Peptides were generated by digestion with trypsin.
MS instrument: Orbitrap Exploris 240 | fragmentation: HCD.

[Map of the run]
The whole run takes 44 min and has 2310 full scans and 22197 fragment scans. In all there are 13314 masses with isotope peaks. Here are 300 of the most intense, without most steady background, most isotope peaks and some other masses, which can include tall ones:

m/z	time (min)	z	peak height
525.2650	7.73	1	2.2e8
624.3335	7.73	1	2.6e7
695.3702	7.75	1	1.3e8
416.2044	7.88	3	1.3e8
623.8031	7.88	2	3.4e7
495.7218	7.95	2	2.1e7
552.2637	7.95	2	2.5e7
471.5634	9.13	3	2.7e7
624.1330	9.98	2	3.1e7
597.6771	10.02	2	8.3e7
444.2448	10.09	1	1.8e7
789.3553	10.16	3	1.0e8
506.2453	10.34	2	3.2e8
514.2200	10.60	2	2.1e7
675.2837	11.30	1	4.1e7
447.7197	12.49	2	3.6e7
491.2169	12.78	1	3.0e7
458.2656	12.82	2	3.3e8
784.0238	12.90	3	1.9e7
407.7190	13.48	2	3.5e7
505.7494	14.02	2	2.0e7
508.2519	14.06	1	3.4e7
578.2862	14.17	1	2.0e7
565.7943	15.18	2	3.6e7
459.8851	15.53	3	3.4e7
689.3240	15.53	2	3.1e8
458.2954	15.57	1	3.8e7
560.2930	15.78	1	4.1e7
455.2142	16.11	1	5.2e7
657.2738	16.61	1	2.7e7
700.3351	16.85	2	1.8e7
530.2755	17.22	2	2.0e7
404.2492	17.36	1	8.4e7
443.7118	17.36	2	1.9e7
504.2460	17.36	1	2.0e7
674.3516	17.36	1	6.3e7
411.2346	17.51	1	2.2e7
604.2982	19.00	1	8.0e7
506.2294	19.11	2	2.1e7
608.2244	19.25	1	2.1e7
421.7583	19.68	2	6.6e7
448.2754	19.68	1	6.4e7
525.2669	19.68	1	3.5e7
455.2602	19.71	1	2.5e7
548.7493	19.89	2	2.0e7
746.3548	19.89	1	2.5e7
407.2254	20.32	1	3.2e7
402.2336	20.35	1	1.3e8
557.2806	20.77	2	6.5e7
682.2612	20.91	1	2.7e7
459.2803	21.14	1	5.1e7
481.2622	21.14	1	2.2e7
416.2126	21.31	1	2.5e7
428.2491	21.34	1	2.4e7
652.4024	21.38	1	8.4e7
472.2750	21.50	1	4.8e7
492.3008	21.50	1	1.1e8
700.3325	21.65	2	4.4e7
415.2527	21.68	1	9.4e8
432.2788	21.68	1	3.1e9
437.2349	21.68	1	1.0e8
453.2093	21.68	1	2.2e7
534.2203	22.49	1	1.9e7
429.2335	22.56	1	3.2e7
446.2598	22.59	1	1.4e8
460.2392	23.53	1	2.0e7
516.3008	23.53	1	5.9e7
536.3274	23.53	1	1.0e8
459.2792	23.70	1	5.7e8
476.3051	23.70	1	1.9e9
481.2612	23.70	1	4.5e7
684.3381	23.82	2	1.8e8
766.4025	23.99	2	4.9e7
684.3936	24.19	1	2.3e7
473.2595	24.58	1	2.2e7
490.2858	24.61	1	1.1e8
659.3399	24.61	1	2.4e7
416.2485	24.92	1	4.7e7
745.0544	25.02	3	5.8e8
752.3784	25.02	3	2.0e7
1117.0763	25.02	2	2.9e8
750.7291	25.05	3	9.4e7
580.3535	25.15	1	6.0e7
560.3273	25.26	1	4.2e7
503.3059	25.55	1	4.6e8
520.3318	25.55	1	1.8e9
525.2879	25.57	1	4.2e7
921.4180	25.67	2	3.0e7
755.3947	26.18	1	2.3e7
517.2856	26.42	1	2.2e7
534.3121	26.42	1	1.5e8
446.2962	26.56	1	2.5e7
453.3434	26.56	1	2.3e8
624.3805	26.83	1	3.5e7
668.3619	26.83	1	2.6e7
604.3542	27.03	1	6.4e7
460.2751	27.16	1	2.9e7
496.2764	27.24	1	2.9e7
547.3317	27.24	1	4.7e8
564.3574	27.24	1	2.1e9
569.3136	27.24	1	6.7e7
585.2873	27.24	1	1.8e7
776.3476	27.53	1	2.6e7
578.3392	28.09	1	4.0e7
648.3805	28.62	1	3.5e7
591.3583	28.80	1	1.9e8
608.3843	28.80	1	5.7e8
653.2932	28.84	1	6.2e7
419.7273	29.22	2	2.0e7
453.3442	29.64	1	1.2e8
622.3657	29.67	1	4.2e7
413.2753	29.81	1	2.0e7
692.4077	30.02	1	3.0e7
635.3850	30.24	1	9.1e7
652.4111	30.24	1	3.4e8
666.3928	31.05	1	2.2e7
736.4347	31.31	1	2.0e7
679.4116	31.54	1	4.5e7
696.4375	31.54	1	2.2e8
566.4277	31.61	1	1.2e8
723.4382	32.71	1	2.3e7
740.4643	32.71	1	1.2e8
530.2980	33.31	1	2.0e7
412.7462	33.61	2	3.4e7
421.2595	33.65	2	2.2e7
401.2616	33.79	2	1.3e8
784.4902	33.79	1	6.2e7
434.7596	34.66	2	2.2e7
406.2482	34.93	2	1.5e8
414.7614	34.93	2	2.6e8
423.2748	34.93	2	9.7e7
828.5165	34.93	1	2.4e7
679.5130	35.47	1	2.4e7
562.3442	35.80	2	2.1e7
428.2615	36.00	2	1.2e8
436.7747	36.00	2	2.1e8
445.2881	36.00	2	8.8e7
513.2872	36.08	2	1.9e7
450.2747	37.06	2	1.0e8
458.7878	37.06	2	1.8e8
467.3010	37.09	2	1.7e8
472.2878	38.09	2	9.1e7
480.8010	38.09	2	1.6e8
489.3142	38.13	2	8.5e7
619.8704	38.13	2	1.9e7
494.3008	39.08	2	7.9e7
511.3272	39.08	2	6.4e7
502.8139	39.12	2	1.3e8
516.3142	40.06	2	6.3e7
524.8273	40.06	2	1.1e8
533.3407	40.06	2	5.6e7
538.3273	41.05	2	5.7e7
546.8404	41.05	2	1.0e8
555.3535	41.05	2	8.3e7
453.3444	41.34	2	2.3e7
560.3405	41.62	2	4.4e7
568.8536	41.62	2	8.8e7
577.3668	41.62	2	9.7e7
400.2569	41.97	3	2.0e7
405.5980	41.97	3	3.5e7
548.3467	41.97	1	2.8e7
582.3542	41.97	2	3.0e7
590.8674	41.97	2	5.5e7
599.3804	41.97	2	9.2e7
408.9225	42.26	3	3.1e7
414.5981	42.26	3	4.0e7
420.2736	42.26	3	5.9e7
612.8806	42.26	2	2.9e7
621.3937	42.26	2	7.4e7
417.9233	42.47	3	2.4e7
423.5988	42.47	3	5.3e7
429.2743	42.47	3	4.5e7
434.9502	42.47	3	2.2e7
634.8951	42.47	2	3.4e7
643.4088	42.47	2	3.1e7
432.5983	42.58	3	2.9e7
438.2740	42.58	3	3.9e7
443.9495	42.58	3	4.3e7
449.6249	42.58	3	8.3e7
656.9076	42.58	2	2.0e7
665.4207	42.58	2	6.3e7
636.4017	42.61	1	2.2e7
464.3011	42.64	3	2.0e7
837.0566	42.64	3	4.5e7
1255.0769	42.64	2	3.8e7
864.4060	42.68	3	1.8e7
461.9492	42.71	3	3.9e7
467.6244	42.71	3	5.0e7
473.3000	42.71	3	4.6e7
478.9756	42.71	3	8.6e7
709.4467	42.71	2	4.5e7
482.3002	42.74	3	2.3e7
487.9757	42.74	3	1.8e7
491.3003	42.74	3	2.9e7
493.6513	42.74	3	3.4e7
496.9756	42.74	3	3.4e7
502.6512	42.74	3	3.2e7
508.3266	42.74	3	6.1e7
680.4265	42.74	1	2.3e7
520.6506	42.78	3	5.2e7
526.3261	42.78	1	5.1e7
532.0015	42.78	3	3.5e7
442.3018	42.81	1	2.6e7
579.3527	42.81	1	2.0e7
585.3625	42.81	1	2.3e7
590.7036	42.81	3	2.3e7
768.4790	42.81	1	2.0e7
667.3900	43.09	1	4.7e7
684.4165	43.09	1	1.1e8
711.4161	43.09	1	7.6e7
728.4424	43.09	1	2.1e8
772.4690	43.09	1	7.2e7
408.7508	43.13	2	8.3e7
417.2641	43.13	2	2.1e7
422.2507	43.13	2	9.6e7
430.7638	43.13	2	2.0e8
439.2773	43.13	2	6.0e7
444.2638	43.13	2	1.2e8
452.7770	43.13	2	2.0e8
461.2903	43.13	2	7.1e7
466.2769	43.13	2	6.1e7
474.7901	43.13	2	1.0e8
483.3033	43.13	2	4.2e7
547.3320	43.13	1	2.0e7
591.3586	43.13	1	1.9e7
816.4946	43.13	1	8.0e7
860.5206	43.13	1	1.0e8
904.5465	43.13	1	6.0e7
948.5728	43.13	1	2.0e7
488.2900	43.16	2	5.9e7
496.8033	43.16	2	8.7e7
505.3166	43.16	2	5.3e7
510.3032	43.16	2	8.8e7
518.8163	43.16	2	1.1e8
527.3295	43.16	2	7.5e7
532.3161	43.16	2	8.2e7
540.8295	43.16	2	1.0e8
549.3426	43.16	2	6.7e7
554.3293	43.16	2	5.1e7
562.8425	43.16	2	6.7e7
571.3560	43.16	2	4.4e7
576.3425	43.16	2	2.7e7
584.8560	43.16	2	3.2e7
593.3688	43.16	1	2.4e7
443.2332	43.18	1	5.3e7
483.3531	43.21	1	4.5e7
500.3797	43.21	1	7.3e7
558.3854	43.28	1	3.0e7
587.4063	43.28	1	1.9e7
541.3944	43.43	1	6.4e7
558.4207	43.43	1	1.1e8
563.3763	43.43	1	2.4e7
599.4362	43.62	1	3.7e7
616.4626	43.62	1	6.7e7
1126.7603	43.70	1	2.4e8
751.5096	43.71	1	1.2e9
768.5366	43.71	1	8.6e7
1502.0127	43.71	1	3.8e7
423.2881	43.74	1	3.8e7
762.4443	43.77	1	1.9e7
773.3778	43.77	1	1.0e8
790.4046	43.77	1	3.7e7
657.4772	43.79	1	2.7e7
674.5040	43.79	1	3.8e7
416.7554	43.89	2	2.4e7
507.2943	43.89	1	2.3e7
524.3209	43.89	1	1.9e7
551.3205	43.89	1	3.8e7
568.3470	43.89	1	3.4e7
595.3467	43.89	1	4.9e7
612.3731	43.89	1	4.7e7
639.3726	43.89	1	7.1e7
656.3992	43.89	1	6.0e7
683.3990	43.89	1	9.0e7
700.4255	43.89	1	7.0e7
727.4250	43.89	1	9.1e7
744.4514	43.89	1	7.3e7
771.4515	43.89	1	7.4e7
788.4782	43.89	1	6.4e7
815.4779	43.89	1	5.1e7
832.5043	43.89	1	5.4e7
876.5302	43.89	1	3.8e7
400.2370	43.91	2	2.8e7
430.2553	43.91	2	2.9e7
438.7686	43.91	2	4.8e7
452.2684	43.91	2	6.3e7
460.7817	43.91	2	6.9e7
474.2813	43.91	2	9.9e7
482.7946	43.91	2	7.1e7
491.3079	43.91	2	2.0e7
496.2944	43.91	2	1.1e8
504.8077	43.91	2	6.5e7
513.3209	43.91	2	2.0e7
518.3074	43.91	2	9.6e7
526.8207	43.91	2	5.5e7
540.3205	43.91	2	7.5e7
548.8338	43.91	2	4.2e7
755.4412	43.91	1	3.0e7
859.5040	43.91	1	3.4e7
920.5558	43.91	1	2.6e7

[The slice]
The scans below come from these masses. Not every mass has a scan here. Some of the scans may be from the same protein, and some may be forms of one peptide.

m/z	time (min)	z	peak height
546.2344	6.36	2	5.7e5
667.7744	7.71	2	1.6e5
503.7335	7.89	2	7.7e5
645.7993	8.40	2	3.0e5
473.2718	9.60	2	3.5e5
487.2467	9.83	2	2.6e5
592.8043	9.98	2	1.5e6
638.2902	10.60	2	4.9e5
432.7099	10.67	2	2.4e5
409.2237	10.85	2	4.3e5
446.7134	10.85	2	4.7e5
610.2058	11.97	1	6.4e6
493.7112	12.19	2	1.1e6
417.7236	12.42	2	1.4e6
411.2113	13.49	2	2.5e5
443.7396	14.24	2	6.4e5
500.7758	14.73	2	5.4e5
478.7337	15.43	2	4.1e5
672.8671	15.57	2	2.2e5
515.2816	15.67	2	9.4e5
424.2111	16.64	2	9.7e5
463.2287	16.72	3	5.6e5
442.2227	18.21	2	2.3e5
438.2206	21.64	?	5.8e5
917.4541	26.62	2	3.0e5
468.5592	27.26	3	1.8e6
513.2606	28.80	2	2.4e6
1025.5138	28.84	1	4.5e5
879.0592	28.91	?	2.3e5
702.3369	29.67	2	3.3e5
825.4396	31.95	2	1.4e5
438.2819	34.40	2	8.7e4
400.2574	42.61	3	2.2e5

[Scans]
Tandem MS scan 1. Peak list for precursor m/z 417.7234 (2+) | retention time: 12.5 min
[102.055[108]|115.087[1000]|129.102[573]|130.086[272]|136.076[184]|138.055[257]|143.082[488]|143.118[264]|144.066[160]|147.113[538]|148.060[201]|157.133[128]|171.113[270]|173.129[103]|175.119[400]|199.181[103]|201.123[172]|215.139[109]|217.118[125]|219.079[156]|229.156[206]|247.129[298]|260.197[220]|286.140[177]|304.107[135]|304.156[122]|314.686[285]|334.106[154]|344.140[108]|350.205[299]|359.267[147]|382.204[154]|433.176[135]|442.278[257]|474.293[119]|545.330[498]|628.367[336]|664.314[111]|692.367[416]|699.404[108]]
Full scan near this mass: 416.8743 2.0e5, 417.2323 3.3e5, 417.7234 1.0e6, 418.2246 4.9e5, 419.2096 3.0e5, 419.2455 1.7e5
Matched peaks: 147.113: y1, 260.197: y2, 359.267: y3, 474.293: y4, 545.330: y5, 692.367: y6, 382.204: y7++, 143.082: b2, 129.102: y1-H2O, 130.086: y1-NH3, 628.367: y6-CH4SO, 699.404: y7-CH4SO, 350.205: y7-CH4SO++, 115.087: a2, 286.140: int(ADV), 334.106: int(M[+15.9949]AD), 433.176: int(M[+15.9949]ADV)
Proposed peptide: AAM[+15.9949]ADVLK (99%)

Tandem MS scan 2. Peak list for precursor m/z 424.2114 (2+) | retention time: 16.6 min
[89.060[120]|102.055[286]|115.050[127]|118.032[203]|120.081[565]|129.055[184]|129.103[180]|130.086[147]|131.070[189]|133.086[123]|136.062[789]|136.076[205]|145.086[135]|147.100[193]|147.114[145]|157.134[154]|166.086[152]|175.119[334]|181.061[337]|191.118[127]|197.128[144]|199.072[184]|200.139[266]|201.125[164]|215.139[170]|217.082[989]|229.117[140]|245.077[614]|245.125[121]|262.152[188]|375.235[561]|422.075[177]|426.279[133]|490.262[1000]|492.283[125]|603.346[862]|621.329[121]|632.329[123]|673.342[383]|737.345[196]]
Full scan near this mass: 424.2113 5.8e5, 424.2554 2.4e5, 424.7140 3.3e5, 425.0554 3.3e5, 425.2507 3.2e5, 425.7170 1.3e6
Matched peaks: 175.119: y1, 262.152: y2, 375.235: y3, 490.262: y4, 603.346: y5, 245.077: b2, 245.125: y2-NH3, 217.082: a2, 201.125: int(IS), 229.117: int(ID), 102.055: imm E
Proposed peptide: DEIDISR (99%)

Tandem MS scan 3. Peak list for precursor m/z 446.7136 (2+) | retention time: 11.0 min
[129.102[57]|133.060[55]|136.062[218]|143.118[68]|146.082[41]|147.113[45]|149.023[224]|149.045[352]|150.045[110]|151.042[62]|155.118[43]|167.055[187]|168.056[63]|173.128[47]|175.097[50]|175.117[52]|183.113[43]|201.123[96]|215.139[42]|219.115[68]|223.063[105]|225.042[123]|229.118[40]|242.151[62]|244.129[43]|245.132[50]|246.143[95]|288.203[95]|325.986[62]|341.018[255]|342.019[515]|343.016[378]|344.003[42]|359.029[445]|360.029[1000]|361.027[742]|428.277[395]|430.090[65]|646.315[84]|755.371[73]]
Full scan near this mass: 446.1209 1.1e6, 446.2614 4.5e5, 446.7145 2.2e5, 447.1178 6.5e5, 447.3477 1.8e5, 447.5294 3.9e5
Matched peaks: 175.117: y1, 288.203: y2, 646.315: y5, 183.113: b2-CH4SO, 219.115: a2
Proposed peptide: M[+15.9949]VENDLR (90%)

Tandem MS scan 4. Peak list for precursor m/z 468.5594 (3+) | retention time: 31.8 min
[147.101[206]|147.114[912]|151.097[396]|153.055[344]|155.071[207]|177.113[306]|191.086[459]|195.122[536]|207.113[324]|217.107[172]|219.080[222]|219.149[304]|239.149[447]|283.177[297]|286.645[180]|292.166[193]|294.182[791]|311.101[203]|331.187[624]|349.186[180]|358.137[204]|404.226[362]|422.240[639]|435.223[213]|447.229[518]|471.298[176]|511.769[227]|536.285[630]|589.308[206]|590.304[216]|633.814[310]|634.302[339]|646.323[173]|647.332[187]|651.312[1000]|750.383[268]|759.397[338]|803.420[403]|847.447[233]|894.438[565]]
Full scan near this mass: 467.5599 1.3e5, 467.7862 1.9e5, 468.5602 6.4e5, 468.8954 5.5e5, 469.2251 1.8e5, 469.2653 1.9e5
Matched peaks: 147.114: y1, 294.182: y2, 422.240: y4, 536.285: y5, 651.312: y6, 750.383: y7, 894.438: y9, 511.769: y10++, 219.080: b2, 191.086: a2, 447.229: precursor-CH4SO+++, 349.186: int(YKG), 358.137: int(DNGA)
Proposed peptide: M[+15.9949]AYKGSVDNGAFK (99%)

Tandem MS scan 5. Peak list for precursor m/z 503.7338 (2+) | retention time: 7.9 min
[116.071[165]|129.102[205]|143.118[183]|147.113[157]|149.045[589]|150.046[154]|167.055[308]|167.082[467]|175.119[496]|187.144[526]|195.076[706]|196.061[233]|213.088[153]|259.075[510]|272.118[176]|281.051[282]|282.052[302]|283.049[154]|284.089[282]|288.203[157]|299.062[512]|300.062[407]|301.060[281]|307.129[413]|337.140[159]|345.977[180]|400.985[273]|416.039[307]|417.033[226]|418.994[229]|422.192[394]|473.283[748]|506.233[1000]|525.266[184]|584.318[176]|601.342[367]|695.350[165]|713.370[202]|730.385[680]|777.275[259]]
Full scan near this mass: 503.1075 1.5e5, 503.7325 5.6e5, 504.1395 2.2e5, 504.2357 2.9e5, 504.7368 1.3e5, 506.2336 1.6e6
Matched peaks: 175.119: y1, 288.203: y2, 473.283: y4, 601.342: y5, 730.385: y6, 584.318: y5-NH3, 213.088: b2-CH4SO, 259.075: b2-H2O
Proposed peptide: EM[+15.9949]EQGQIR (99%)

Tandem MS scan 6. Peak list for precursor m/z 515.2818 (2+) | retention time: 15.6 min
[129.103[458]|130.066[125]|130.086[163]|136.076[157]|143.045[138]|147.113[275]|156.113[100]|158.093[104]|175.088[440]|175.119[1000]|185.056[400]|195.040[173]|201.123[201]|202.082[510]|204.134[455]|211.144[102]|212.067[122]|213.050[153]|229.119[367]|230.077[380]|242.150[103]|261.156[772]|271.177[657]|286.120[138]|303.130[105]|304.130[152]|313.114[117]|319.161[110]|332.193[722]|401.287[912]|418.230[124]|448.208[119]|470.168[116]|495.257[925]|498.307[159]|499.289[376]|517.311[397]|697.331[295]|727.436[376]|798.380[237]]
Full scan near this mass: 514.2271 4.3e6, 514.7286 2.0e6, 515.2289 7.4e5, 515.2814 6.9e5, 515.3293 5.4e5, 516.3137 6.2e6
Matched peaks: 147.113: y1, 204.134: y2, 319.161: y3, 418.230: y4, 727.436: y7, 202.082: b2, 303.130: b3, 129.103: y1-H2O, 130.086: y1-NH3, 499.289: y5-H2O, 185.056: b2-NH3, 495.257: b5-H2O
Proposed peptide: SNTPIVVDGK (99%)

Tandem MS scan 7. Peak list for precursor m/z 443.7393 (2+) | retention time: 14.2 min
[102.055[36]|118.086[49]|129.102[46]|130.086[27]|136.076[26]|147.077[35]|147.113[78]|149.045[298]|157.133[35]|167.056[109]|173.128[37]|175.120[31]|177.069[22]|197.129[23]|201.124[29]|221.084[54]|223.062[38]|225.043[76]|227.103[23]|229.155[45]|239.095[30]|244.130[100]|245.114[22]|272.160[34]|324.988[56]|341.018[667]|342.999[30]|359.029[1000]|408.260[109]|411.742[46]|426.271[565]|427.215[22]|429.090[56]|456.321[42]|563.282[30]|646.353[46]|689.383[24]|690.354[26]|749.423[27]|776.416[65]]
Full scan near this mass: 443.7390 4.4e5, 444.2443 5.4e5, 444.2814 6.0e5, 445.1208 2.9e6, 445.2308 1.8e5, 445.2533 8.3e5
Matched peaks: 147.113: y1, 456.321: y4, 129.102: y1-H2O, 130.086: y1-NH3, 563.282: b6-CH4SO, 177.069: a2, 411.742: precursor-CH4SO++, 102.055: imm E
Proposed peptide: M[+15.9949]GPEPVIK (90%)

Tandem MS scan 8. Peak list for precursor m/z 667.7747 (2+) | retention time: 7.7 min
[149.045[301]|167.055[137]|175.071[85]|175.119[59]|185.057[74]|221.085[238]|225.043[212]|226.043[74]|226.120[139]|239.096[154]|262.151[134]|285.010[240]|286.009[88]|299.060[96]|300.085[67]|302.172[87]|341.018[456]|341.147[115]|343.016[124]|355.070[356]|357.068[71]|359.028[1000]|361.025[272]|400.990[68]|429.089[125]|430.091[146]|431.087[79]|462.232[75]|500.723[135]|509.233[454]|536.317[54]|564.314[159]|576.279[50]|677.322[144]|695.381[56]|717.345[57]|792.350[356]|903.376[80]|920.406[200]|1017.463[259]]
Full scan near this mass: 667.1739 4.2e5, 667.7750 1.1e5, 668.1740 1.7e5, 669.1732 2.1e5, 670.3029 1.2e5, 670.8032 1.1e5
Matched peaks: 175.119: y1, 262.151: y2, 462.232: y4, 576.279: y5, 677.322: y6, 792.350: y7, 920.406: y8, 1017.463: y9, 509.233: y9++, 903.376: y8-NH3, 500.723: y9-NH3++, 185.057: b2-H2O, 300.085: b3-H2O, 175.071: a2, 341.147: int(DPQ)
Proposed peptide: DSDPQDTNAESR (99%)

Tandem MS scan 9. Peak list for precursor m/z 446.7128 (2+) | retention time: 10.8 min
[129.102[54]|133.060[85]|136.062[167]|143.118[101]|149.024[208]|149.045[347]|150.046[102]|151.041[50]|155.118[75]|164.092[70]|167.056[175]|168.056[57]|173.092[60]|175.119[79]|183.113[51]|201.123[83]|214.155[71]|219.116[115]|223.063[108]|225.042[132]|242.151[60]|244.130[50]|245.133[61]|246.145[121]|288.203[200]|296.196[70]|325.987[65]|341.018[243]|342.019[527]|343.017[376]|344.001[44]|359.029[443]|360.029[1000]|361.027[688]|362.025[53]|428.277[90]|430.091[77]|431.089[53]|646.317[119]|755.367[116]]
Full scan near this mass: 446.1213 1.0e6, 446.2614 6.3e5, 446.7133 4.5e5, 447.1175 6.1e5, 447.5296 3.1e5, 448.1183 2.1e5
Same precursor as scan 3 and at about the same time. Shared peaks include scan 3's y1, y2 and y5.
Matched peaks: 175.119: y1, 288.203: y2, 646.317: y5, 183.113: b2-CH4SO, 219.116: a2
Proposed peptide: M[+15.9949]VENDLR (90%)

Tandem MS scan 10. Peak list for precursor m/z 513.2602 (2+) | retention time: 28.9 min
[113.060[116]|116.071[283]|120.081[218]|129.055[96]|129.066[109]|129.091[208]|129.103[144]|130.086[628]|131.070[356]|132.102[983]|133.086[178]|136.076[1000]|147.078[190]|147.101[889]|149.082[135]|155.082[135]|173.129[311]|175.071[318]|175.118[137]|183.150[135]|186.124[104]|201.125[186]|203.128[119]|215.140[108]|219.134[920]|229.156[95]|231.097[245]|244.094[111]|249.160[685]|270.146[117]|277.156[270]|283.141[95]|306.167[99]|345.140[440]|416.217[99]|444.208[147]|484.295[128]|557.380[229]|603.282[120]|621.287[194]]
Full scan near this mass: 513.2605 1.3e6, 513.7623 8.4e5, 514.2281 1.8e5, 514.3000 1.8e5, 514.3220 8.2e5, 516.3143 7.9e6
Matched peaks: 132.102: y1, 219.134: y2, 306.167: y3, 277.156: b2, 621.287: b5, 201.125: y2-H2O, 603.282: b5-H2O, 249.160: a2, 147.078: int(SS-CO), 175.071: int(SS), 215.140: int(LT), 231.097: int(TE), 244.094: int(EN), 345.140: int(TEN), 444.208: int(TENV), 136.076: imm Y
Proposed peptide: YLTENVSSL (99%)

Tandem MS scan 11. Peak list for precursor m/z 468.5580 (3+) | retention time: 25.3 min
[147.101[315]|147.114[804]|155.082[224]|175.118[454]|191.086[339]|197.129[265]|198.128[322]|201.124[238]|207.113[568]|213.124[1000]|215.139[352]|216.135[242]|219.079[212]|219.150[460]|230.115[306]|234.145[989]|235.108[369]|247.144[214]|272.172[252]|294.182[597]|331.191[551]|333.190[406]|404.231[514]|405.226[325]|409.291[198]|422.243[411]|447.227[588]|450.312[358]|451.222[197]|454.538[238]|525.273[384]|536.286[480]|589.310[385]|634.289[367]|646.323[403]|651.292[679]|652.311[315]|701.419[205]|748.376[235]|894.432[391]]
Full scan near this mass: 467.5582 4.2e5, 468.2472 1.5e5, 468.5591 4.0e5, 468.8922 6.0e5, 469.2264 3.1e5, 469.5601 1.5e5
Same precursor as scan 4, but 7 min earlier. Shared peaks include that scan's b2, y1, y2, y4, y5 and y9.
Matched peaks: 147.114: y1, 294.182: y2, 422.243: y4, 536.286: y5, 894.432: y9, 219.079: b2, 404.231: y4-H2O, 634.289: y6-NH3, 155.082: b2-CH4SO, 191.086: a2, 447.227: precursor-CH4SO+++
Proposed peptide: M[+15.9949]AYKGSVDNGAFK (99%)

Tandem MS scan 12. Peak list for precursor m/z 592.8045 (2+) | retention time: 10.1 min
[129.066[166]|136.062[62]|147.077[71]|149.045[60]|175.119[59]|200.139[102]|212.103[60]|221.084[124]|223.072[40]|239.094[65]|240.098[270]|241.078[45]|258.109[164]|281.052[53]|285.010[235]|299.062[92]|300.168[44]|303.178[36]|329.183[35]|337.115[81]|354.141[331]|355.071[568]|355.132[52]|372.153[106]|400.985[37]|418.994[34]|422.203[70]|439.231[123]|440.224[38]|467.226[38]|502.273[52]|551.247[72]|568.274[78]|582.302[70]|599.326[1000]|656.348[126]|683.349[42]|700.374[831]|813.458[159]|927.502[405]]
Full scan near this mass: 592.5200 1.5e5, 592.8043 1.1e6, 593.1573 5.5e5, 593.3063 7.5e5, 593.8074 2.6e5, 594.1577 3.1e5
Matched peaks: 175.119: y1, 303.178: y2, 502.273: y4, 599.326: y5, 300.168: y5++, 700.374: y6, 813.458: y7, 927.502: y8, 258.109: b2, 372.153: b3, 582.302: y5-NH3, 240.098: b2-H2O, 354.141: b3-H2O, 467.226: b4-H2O, 568.274: b5-H2O, 329.183: int(NIT)
Proposed peptide: EQNITPAQQR (99%)

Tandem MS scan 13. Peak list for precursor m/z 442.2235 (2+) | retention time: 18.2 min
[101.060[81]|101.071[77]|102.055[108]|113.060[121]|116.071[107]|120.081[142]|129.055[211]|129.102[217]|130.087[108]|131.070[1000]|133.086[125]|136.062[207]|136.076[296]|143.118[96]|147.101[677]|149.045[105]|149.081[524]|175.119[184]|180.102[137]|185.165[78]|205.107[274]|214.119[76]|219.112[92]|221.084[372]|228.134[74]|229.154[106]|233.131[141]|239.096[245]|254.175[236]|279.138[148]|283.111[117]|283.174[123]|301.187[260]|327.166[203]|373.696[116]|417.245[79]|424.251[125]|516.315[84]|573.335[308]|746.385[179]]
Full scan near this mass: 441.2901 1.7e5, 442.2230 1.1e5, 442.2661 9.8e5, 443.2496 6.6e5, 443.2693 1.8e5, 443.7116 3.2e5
Matched peaks: 175.119: y1, 417.245: y3, 516.315: y4, 573.335: y5, 283.111: a2, 102.055: imm E, 136.076: imm Y
Proposed peptide: M[+15.9949]YGVLER (90%)

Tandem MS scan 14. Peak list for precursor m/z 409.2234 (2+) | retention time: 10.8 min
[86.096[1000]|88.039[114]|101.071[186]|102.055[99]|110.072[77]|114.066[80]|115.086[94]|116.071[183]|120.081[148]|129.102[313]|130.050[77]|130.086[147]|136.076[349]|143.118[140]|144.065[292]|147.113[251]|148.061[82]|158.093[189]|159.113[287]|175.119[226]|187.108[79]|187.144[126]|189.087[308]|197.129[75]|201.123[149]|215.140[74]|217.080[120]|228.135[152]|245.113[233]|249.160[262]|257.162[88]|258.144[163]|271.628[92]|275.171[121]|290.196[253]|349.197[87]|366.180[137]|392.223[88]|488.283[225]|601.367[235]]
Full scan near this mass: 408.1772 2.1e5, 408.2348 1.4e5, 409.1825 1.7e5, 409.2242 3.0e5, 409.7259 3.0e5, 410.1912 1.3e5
Matched peaks: 147.113: y1, 275.171: y2, 488.283: y4, 601.367: y5, 217.080: b2, 129.102: y1-H2O, 130.086: y1-NH3, 257.162: y2-H2O, 258.144: y2-NH3, 88.039: a1, 189.087: a2, 86.096: imm L/I, 101.071: imm Q
Proposed peptide: DTINVQK (80%)

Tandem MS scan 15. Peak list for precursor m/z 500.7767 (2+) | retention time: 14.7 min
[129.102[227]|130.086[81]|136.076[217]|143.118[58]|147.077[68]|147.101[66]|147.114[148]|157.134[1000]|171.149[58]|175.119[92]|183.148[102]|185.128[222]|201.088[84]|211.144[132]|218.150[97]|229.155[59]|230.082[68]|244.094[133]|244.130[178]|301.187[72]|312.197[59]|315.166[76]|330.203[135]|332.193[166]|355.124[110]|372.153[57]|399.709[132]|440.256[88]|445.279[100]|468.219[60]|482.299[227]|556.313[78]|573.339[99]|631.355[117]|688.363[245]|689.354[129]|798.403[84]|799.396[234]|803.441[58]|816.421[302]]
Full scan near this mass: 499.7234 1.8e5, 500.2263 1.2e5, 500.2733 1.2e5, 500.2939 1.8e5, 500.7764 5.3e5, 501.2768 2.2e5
Matched peaks: 147.114: y1, 218.150: y2, 332.193: y3, 445.279: y4, 573.339: y5, 688.363: y6, 816.421: y7, 185.128: b2, 129.102: y1-H2O, 130.086: y1-NH3, 315.166: y3-NH3, 556.313: y5-NH3, 798.403: y7-H2O, 799.396: y7-NH3, 399.709: y7-H2O++, 157.134: a2, 244.094: int(QD), 372.153: int(QDQ)
Proposed peptide: AIQDQLNAK (99%)

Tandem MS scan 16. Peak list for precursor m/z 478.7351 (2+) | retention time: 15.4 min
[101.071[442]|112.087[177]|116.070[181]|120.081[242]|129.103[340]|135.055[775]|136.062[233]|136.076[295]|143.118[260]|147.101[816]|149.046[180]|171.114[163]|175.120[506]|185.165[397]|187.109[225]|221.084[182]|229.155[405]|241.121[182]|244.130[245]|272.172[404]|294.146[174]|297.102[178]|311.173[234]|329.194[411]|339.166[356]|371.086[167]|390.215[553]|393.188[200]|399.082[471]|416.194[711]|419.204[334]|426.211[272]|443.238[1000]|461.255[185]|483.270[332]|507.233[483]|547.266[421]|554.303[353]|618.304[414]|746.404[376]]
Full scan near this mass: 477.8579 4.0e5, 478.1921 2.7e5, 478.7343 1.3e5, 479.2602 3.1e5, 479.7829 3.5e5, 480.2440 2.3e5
Matched peaks: 175.120: y1, 272.172: y2, 419.204: y3, 547.266: y4, 618.304: y5, 339.166: b3, 483.270: y4-CH4SO, 554.303: y5-CH4SO, 311.173: a3, 101.071: imm Q, 112.087: imm R-NH3
Proposed peptide: [-17.0265]-QNLAQM[+15.9949]PR (99%)

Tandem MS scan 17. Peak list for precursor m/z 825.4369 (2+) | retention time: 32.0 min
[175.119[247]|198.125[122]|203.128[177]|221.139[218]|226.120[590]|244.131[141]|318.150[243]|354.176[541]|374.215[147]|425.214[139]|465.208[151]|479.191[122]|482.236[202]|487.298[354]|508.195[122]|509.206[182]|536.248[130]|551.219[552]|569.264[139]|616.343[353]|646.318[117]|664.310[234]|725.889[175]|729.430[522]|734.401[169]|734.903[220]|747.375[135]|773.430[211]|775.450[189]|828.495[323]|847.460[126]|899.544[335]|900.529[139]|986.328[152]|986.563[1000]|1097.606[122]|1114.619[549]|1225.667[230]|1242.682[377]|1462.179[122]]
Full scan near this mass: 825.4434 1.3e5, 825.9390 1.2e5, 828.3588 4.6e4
Matched peaks: 175.119: y1, 374.215: y3, 487.298: y4, 616.343: y5, 729.430: y6, 828.495: y7, 899.544: y8, 986.563: y9, 1114.619: y10, 1242.682: y11, 734.401: y13++, 536.248: b5, 664.310: b6, 1097.606: y10-NH3, 1225.667: y11-NH3, 725.889: y13-NH3++, 198.125: int(PQ-CO), 226.120: int(PQ), 354.176: int(PQQ), 425.214: int(APQQ), 482.236: int(PQQQ), 734.903: y13++ M+1
Proposed peptide: [-17.0265]-QAPQQQSAVLELAQR (99%)

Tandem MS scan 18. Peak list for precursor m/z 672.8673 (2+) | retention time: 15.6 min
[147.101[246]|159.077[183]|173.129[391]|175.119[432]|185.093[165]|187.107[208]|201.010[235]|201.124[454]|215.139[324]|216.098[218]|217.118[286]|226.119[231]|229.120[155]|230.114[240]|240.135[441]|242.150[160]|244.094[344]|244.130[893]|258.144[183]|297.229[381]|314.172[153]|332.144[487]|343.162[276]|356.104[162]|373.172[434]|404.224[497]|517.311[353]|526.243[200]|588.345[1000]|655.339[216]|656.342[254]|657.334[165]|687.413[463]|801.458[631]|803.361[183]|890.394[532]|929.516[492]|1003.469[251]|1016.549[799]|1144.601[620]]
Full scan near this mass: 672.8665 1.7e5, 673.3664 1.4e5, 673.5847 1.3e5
Matched peaks: 175.119: y1, 404.224: y4, 517.311: y5, 588.345: y6, 687.413: y7, 801.458: y8, 929.516: y9, 1016.549: y10, 1144.601: y12, 201.124: b2, 258.144: b3, 240.135: b3-H2O, 173.129: a2, 159.077: int(TG), 216.098: int(SQ), 230.114: int(TGA)
Proposed peptide: VTGASQNVAISAAR (99%)

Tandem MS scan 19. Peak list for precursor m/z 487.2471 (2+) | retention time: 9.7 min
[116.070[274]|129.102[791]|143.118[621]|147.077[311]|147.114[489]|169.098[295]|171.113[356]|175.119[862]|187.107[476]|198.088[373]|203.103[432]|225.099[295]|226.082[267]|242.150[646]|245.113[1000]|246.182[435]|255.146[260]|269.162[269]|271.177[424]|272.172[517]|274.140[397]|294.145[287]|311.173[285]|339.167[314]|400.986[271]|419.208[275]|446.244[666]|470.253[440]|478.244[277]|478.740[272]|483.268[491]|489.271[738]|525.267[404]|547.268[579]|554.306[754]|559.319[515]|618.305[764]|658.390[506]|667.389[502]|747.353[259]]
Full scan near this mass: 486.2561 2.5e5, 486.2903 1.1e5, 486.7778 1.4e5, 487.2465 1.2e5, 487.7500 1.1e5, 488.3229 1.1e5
Compared with scan 16, the neutral mass is about 17.02 Da heavier. Recurring here: scan 16's y1, y2, y3, y4 and y5.
Matched peaks: 175.119: y1, 272.172: y2, 419.208: y3, 547.268: y4, 274.140: y4++, 618.305: y5, 255.146: y2-NH3, 483.268: y4-CH4SO, 554.306: y5-CH4SO, 667.389: y6-CH4SO, 225.099: b2-H2O, 226.082: b2-NH3, 339.167: b3-NH3, 478.244: precursor-H2O++, 478.740: precursor-NH3++
Proposed peptide: QNLAQM[+15.9949]PR (99%)

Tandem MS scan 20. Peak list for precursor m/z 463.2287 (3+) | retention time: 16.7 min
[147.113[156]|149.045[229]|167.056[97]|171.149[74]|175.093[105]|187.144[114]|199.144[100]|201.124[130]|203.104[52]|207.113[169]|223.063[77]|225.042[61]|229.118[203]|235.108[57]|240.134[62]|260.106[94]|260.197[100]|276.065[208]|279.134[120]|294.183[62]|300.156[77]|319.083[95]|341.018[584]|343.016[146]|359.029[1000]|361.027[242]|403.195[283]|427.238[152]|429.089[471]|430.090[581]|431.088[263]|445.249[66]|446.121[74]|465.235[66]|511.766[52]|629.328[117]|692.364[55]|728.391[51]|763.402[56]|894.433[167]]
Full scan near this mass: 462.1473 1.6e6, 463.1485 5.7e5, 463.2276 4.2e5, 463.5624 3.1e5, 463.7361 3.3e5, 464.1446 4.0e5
Compared with scan 11, the neutral mass is about 15.99 Da lighter. Shared peaks include scan 11's y1, y2 and y9.
Matched peaks: 147.113: y1, 294.183: y2, 894.433: y9, 511.766: y10++, 175.093: a2
Proposed peptide: MAYKGSVDNGAFK (90%)

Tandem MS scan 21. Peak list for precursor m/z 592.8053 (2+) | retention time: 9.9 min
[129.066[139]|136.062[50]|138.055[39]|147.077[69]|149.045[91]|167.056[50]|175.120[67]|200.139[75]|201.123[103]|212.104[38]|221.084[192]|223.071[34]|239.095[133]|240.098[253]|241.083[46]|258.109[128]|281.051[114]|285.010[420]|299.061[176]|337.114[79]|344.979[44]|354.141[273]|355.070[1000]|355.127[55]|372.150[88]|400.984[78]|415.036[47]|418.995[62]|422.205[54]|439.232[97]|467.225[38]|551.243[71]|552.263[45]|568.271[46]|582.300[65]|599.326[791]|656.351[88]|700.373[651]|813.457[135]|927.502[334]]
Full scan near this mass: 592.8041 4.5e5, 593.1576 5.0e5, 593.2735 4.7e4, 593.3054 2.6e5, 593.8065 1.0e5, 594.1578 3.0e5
Same precursor as scan 12 and at about the same time. The peaks in common include scan 12's b2, b3, y1, y5, y6, y7 and y8.
Matched peaks: 175.120: y1, 599.326: y5, 700.373: y6, 813.457: y7, 927.502: y8, 258.109: b2, 372.150: b3, 582.300: y5-NH3, 240.098: b2-H2O, 241.083: b2-NH3, 354.141: b3-H2O, 355.127: b3-NH3, 467.225: b4-H2O, 568.271: b5-H2O
Proposed peptide: EQNITPAQQR (99%)

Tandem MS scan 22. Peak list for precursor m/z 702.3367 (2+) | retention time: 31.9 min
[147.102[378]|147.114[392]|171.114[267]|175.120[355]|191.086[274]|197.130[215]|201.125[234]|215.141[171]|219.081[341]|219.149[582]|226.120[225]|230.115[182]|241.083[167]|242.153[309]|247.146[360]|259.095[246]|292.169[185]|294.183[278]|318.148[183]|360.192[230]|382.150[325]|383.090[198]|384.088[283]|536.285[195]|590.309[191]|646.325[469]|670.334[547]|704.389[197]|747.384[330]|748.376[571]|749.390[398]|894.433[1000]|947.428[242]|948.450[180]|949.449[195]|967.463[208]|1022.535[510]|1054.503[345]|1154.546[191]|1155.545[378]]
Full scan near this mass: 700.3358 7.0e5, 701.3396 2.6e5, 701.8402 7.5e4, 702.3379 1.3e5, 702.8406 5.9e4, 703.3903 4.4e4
Same neutral mass as scan 4, at another charge and at about the same time. The peaks in common include scan 4's b2, y1, y2, y5 and y9.
Matched peaks: 147.114: y1, 294.183: y2, 536.285: y5, 894.433: y9, 1022.535: y10, 219.081: b2, 382.150: b3, 318.148: b3-CH4SO, 191.086: a2
Proposed peptide: M[+15.9949]AYKGSVDNGAFK (99%)

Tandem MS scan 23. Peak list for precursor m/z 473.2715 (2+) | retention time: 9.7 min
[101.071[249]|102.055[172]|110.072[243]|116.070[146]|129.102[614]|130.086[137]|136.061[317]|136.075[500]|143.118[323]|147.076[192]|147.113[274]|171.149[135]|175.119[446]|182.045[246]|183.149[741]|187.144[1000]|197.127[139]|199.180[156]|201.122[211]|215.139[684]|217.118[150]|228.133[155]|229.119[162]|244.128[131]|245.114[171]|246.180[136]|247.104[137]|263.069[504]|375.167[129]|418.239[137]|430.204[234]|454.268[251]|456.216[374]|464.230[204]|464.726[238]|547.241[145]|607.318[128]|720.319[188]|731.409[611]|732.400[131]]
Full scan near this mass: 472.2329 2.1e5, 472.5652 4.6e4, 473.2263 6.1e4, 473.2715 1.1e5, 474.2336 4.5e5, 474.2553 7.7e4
Matched peaks: 147.113: y1, 731.409: y7, 215.139: b2, 129.102: y1-H2O, 130.086: y1-NH3, 197.127: b2-H2O, 187.144: a2, 101.071: imm Q
Proposed peptide: TLAQQGVTK (90%)

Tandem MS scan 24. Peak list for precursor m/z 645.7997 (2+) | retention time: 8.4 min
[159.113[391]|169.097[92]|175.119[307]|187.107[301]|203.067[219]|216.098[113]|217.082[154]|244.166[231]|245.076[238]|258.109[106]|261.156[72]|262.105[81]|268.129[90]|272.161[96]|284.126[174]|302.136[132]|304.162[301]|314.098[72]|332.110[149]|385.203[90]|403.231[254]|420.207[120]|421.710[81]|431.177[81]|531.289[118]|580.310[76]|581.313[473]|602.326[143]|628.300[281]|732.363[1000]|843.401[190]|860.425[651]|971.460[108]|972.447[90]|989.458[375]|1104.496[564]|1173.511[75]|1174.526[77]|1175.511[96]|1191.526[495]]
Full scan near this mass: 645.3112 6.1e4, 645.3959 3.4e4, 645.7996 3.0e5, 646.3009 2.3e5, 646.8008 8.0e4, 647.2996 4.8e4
Matched peaks: 175.119: y1, 304.162: y2, 403.231: y3, 531.289: y4, 732.363: y6, 860.425: y7, 989.458: y8, 1104.496: y9, 1191.526: y10, 187.107: b2, 302.136: b3, 431.177: b4, 628.300: y5-NH3, 843.401: y7-NH3, 421.710: y7-H2O++, 971.460: y8-H2O, 972.447: y8-NH3, 1173.511: y10-H2O, 169.097: b2-H2O, 284.126: b3-H2O, 159.113: a2, 203.067: int(SD), 216.098: int(QS), 217.082: int(DE-CO), 245.076: int(DE), 258.109: int(EQ), 314.098: int(SDE-H2O), 332.110: int(SDE)
Proposed peptide: VSDEQSNQVER (99%)

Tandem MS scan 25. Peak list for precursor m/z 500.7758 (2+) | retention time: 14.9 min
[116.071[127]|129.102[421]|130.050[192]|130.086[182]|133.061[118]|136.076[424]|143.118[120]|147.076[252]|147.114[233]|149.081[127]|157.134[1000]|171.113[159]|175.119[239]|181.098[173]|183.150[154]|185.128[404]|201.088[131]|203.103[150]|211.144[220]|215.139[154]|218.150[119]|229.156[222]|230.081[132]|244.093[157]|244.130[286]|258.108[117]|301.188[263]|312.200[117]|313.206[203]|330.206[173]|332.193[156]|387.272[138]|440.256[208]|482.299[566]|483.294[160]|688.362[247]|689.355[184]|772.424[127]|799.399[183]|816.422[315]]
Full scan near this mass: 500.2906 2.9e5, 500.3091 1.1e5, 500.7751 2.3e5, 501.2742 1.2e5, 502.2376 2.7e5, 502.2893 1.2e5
The same precursor as scan 15 and at about the same time. Shared peaks include that scan's b2, y1, y2, y3, y6 and y7.
Matched peaks: 147.114: y1, 218.150: y2, 332.193: y3, 688.362: y6, 816.422: y7, 185.128: b2, 129.102: y1-H2O, 130.086: y1-NH3, 799.399: y7-NH3, 157.134: a2
Proposed peptide: AIQDQLNAK (99%)

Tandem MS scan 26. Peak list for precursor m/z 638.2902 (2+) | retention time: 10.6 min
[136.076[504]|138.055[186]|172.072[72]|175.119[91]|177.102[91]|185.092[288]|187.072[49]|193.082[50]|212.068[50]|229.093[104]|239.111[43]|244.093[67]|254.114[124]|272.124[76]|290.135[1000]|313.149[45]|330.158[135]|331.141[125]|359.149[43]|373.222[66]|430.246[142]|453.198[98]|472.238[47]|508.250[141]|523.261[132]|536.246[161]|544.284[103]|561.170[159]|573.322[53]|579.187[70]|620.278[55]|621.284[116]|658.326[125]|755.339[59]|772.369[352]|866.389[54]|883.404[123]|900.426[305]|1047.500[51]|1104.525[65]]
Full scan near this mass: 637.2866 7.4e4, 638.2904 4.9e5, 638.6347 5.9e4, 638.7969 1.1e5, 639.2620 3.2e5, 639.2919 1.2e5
Matched peaks: 175.119: y1, 373.222: y3, 430.246: y4, 544.284: y5, 658.326: y6, 772.369: y7, 900.426: y8, 1047.500: y9, 1104.525: y10, 172.072: b2, 229.093: b3, 755.339: y7-NH3, 883.404: y8-NH3, 212.068: b3-NH3
Proposed peptide: GNGFQNNNGPTR (90%)

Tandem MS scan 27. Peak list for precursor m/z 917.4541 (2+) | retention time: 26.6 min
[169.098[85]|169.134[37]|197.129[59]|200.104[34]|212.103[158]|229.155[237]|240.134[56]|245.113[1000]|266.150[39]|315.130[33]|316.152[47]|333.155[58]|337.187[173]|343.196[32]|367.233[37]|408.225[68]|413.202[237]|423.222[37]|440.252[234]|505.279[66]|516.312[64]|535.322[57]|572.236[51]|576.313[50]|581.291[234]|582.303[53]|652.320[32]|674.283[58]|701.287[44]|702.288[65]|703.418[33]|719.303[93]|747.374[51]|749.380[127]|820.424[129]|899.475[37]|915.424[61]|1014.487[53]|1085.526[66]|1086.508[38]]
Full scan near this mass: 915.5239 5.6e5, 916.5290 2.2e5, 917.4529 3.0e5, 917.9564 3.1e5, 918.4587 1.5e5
Matched peaks: 245.113: y2, 316.152: y3, 413.202: y4, 581.291: y6, 652.320: y7, 749.380: y8, 820.424: y9, 333.155: b3, 719.303: b7, 915.424: b9, 1014.487: b10, 1085.526: b11, 701.287: b7-H2O, 169.098: int(AP), 169.134: int(PV-CO), 197.129: int(PV), 240.134: int(AAP), 266.150: int(PAP), 315.130: int(GQE), 337.187: int(APAP), 367.233: int(APVV), 505.279: int(PAPAPA), 535.322: int(PVVAPA)
Proposed peptide: FGQEDAAPVVAPAPAPAPE (99%)

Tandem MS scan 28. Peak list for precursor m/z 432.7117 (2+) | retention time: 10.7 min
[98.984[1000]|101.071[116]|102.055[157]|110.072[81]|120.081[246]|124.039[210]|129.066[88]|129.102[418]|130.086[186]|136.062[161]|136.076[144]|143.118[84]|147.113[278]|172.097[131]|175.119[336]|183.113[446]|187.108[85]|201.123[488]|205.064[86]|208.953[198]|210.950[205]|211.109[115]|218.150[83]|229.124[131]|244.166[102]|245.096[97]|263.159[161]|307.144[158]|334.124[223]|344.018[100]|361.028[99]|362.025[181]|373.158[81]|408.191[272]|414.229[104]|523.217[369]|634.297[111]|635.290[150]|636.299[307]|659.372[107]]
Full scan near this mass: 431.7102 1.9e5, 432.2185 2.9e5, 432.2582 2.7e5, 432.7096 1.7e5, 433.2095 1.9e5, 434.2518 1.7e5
Matched peaks: 147.113: y1, 307.144: y2, 408.191: y3, 523.217: y4, 636.299: y5, 129.102: y1-H2O, 130.086: y1-NH3, 211.109: b2-H2O, 102.055: a1, 201.123: a2
Proposed peptide: EVLDTC[+57.0215]K (99%)

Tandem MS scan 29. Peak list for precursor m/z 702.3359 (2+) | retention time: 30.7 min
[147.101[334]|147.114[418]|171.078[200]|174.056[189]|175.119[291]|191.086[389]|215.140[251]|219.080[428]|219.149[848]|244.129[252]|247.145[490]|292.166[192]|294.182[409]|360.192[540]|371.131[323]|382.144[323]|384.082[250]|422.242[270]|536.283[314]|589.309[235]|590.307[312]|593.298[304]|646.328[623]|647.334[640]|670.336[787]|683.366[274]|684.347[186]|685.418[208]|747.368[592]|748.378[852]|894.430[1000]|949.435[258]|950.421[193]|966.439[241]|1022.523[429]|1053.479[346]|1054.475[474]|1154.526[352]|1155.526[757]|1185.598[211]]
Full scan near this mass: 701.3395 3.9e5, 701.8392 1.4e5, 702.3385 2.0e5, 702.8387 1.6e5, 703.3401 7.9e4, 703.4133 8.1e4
Same neutral mass as scan 4, in a different charge state. Shared peaks include scan 4's b2, y1, y2, y4, y5 and y9.
Matched peaks: 147.114: y1, 294.182: y2, 422.242: y4, 536.283: y5, 894.430: y9, 1022.523: y10, 1185.598: y11, 593.298: y11++, 219.080: b2, 382.144: b3, 191.086: a2, 670.336: precursor-CH4SO++, 244.129: int(GSV)
Proposed peptide: M[+15.9949]AYKGSVDNGAFK (99%)

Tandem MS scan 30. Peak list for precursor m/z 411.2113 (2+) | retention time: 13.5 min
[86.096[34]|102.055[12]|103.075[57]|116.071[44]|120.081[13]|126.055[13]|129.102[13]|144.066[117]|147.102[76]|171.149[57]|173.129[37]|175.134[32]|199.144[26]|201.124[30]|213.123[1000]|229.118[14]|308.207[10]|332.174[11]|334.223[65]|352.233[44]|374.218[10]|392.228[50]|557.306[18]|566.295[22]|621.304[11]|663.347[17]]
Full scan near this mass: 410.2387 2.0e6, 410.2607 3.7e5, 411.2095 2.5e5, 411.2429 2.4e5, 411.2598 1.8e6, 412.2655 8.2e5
Matched peaks: 566.295: y4, 663.347: y5, 332.174: y5++, 102.055: imm E
Proposed peptide: ASPYEVR (90%)

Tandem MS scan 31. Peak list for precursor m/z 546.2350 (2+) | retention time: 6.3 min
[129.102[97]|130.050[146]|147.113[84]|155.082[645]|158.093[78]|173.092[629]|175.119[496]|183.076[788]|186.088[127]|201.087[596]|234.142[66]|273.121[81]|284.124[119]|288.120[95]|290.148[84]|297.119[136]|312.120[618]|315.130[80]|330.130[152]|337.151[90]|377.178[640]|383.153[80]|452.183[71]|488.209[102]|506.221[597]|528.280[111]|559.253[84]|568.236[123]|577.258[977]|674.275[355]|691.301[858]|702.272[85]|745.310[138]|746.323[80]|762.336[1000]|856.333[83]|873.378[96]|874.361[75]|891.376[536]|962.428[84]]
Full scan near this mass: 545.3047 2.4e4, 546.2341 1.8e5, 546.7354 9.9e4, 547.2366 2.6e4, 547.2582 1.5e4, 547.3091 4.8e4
Matched peaks: 175.119: y1, 290.148: y2, 377.178: y3, 506.221: y4, 577.258: y5, 691.301: y6, 762.336: y7, 891.376: y8, 201.087: b2, 330.130: b3, 158.093: y1-NH3, 273.121: y2-NH3, 488.209: y4-H2O, 559.253: y5-H2O, 674.275: y6-NH3, 337.151: y6-H2O++, 745.310: y7-NH3, 873.378: y8-H2O, 874.361: y8-NH3, 183.076: b2-H2O, 312.120: b3-H2O, 383.153: b4-H2O, 568.236: b6-H2O, 173.092: a2, 186.088: int(AN), 288.120: int(AES), 297.119: int(EAN-H2O), 315.130: int(EAN)
Proposed peptide: EAEANAESDR (99%)

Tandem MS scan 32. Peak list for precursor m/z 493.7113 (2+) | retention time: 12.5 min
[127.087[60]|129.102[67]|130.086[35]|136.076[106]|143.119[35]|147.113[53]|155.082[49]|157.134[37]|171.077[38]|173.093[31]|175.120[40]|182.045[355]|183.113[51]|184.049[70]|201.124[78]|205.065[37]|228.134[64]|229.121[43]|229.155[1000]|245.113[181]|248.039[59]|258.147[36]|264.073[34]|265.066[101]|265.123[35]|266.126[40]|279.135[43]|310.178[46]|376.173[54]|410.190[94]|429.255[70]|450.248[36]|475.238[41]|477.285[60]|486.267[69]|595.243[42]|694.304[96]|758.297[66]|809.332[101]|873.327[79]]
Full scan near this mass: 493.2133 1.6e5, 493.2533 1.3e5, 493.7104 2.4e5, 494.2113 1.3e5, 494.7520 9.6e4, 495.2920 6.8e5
Matched peaks: 147.113: y1, 595.243: y5, 758.297: y6, 873.327: y7, 229.121: b2, 129.102: y1-H2O, 130.086: y1-NH3, 694.304: y6-CH4SO, 809.332: y7-CH4SO, 201.124: a2, 136.076: imm Y
Proposed peptide: IDYDDM[+15.9949]AK (90%)

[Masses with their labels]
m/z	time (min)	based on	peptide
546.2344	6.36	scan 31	EAEANAESDR
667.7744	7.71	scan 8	DSDPQDTNAESR
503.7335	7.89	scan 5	EM[+15.9949]EQGQIR
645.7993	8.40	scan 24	VSDEQSNQVER
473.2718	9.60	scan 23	TLAQQGVTK
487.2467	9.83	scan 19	QNLAQM[+15.9949]PR
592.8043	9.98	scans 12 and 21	EQNITPAQQR
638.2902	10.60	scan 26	GNGFQNNNGPTR
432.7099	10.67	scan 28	EVLDTC[+57.0215]K
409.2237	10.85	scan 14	DTINVQK (uncertain)
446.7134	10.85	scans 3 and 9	M[+15.9949]VENDLR
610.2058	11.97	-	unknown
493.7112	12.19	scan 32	IDYDDM[+15.9949]AK
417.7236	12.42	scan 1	AAM[+15.9949]ADVLK
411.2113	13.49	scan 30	ASPYEVR
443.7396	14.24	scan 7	M[+15.9949]GPEPVIK
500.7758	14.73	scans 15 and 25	AIQDQLNAK
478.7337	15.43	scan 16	[-17.0265]-QNLAQM[+15.9949]PR
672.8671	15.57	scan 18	VTGASQNVAISAAR
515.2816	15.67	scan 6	SNTPIVVDGK
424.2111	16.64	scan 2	DEIDISR
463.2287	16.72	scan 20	MAYKGSVDNGAFK
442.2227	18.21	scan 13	M[+15.9949]YGVLER
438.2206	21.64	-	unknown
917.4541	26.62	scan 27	FGQEDAAPVVAPAPAPAPE
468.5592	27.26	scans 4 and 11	M[+15.9949]AYKGSVDNGAFK
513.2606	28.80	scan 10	YLTENVSSL
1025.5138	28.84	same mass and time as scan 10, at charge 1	YLTENVSSL
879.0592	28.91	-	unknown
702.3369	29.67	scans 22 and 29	M[+15.9949]AYKGSVDNGAFK
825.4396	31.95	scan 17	[-17.0265]-QAPQQQSAVLELAQR
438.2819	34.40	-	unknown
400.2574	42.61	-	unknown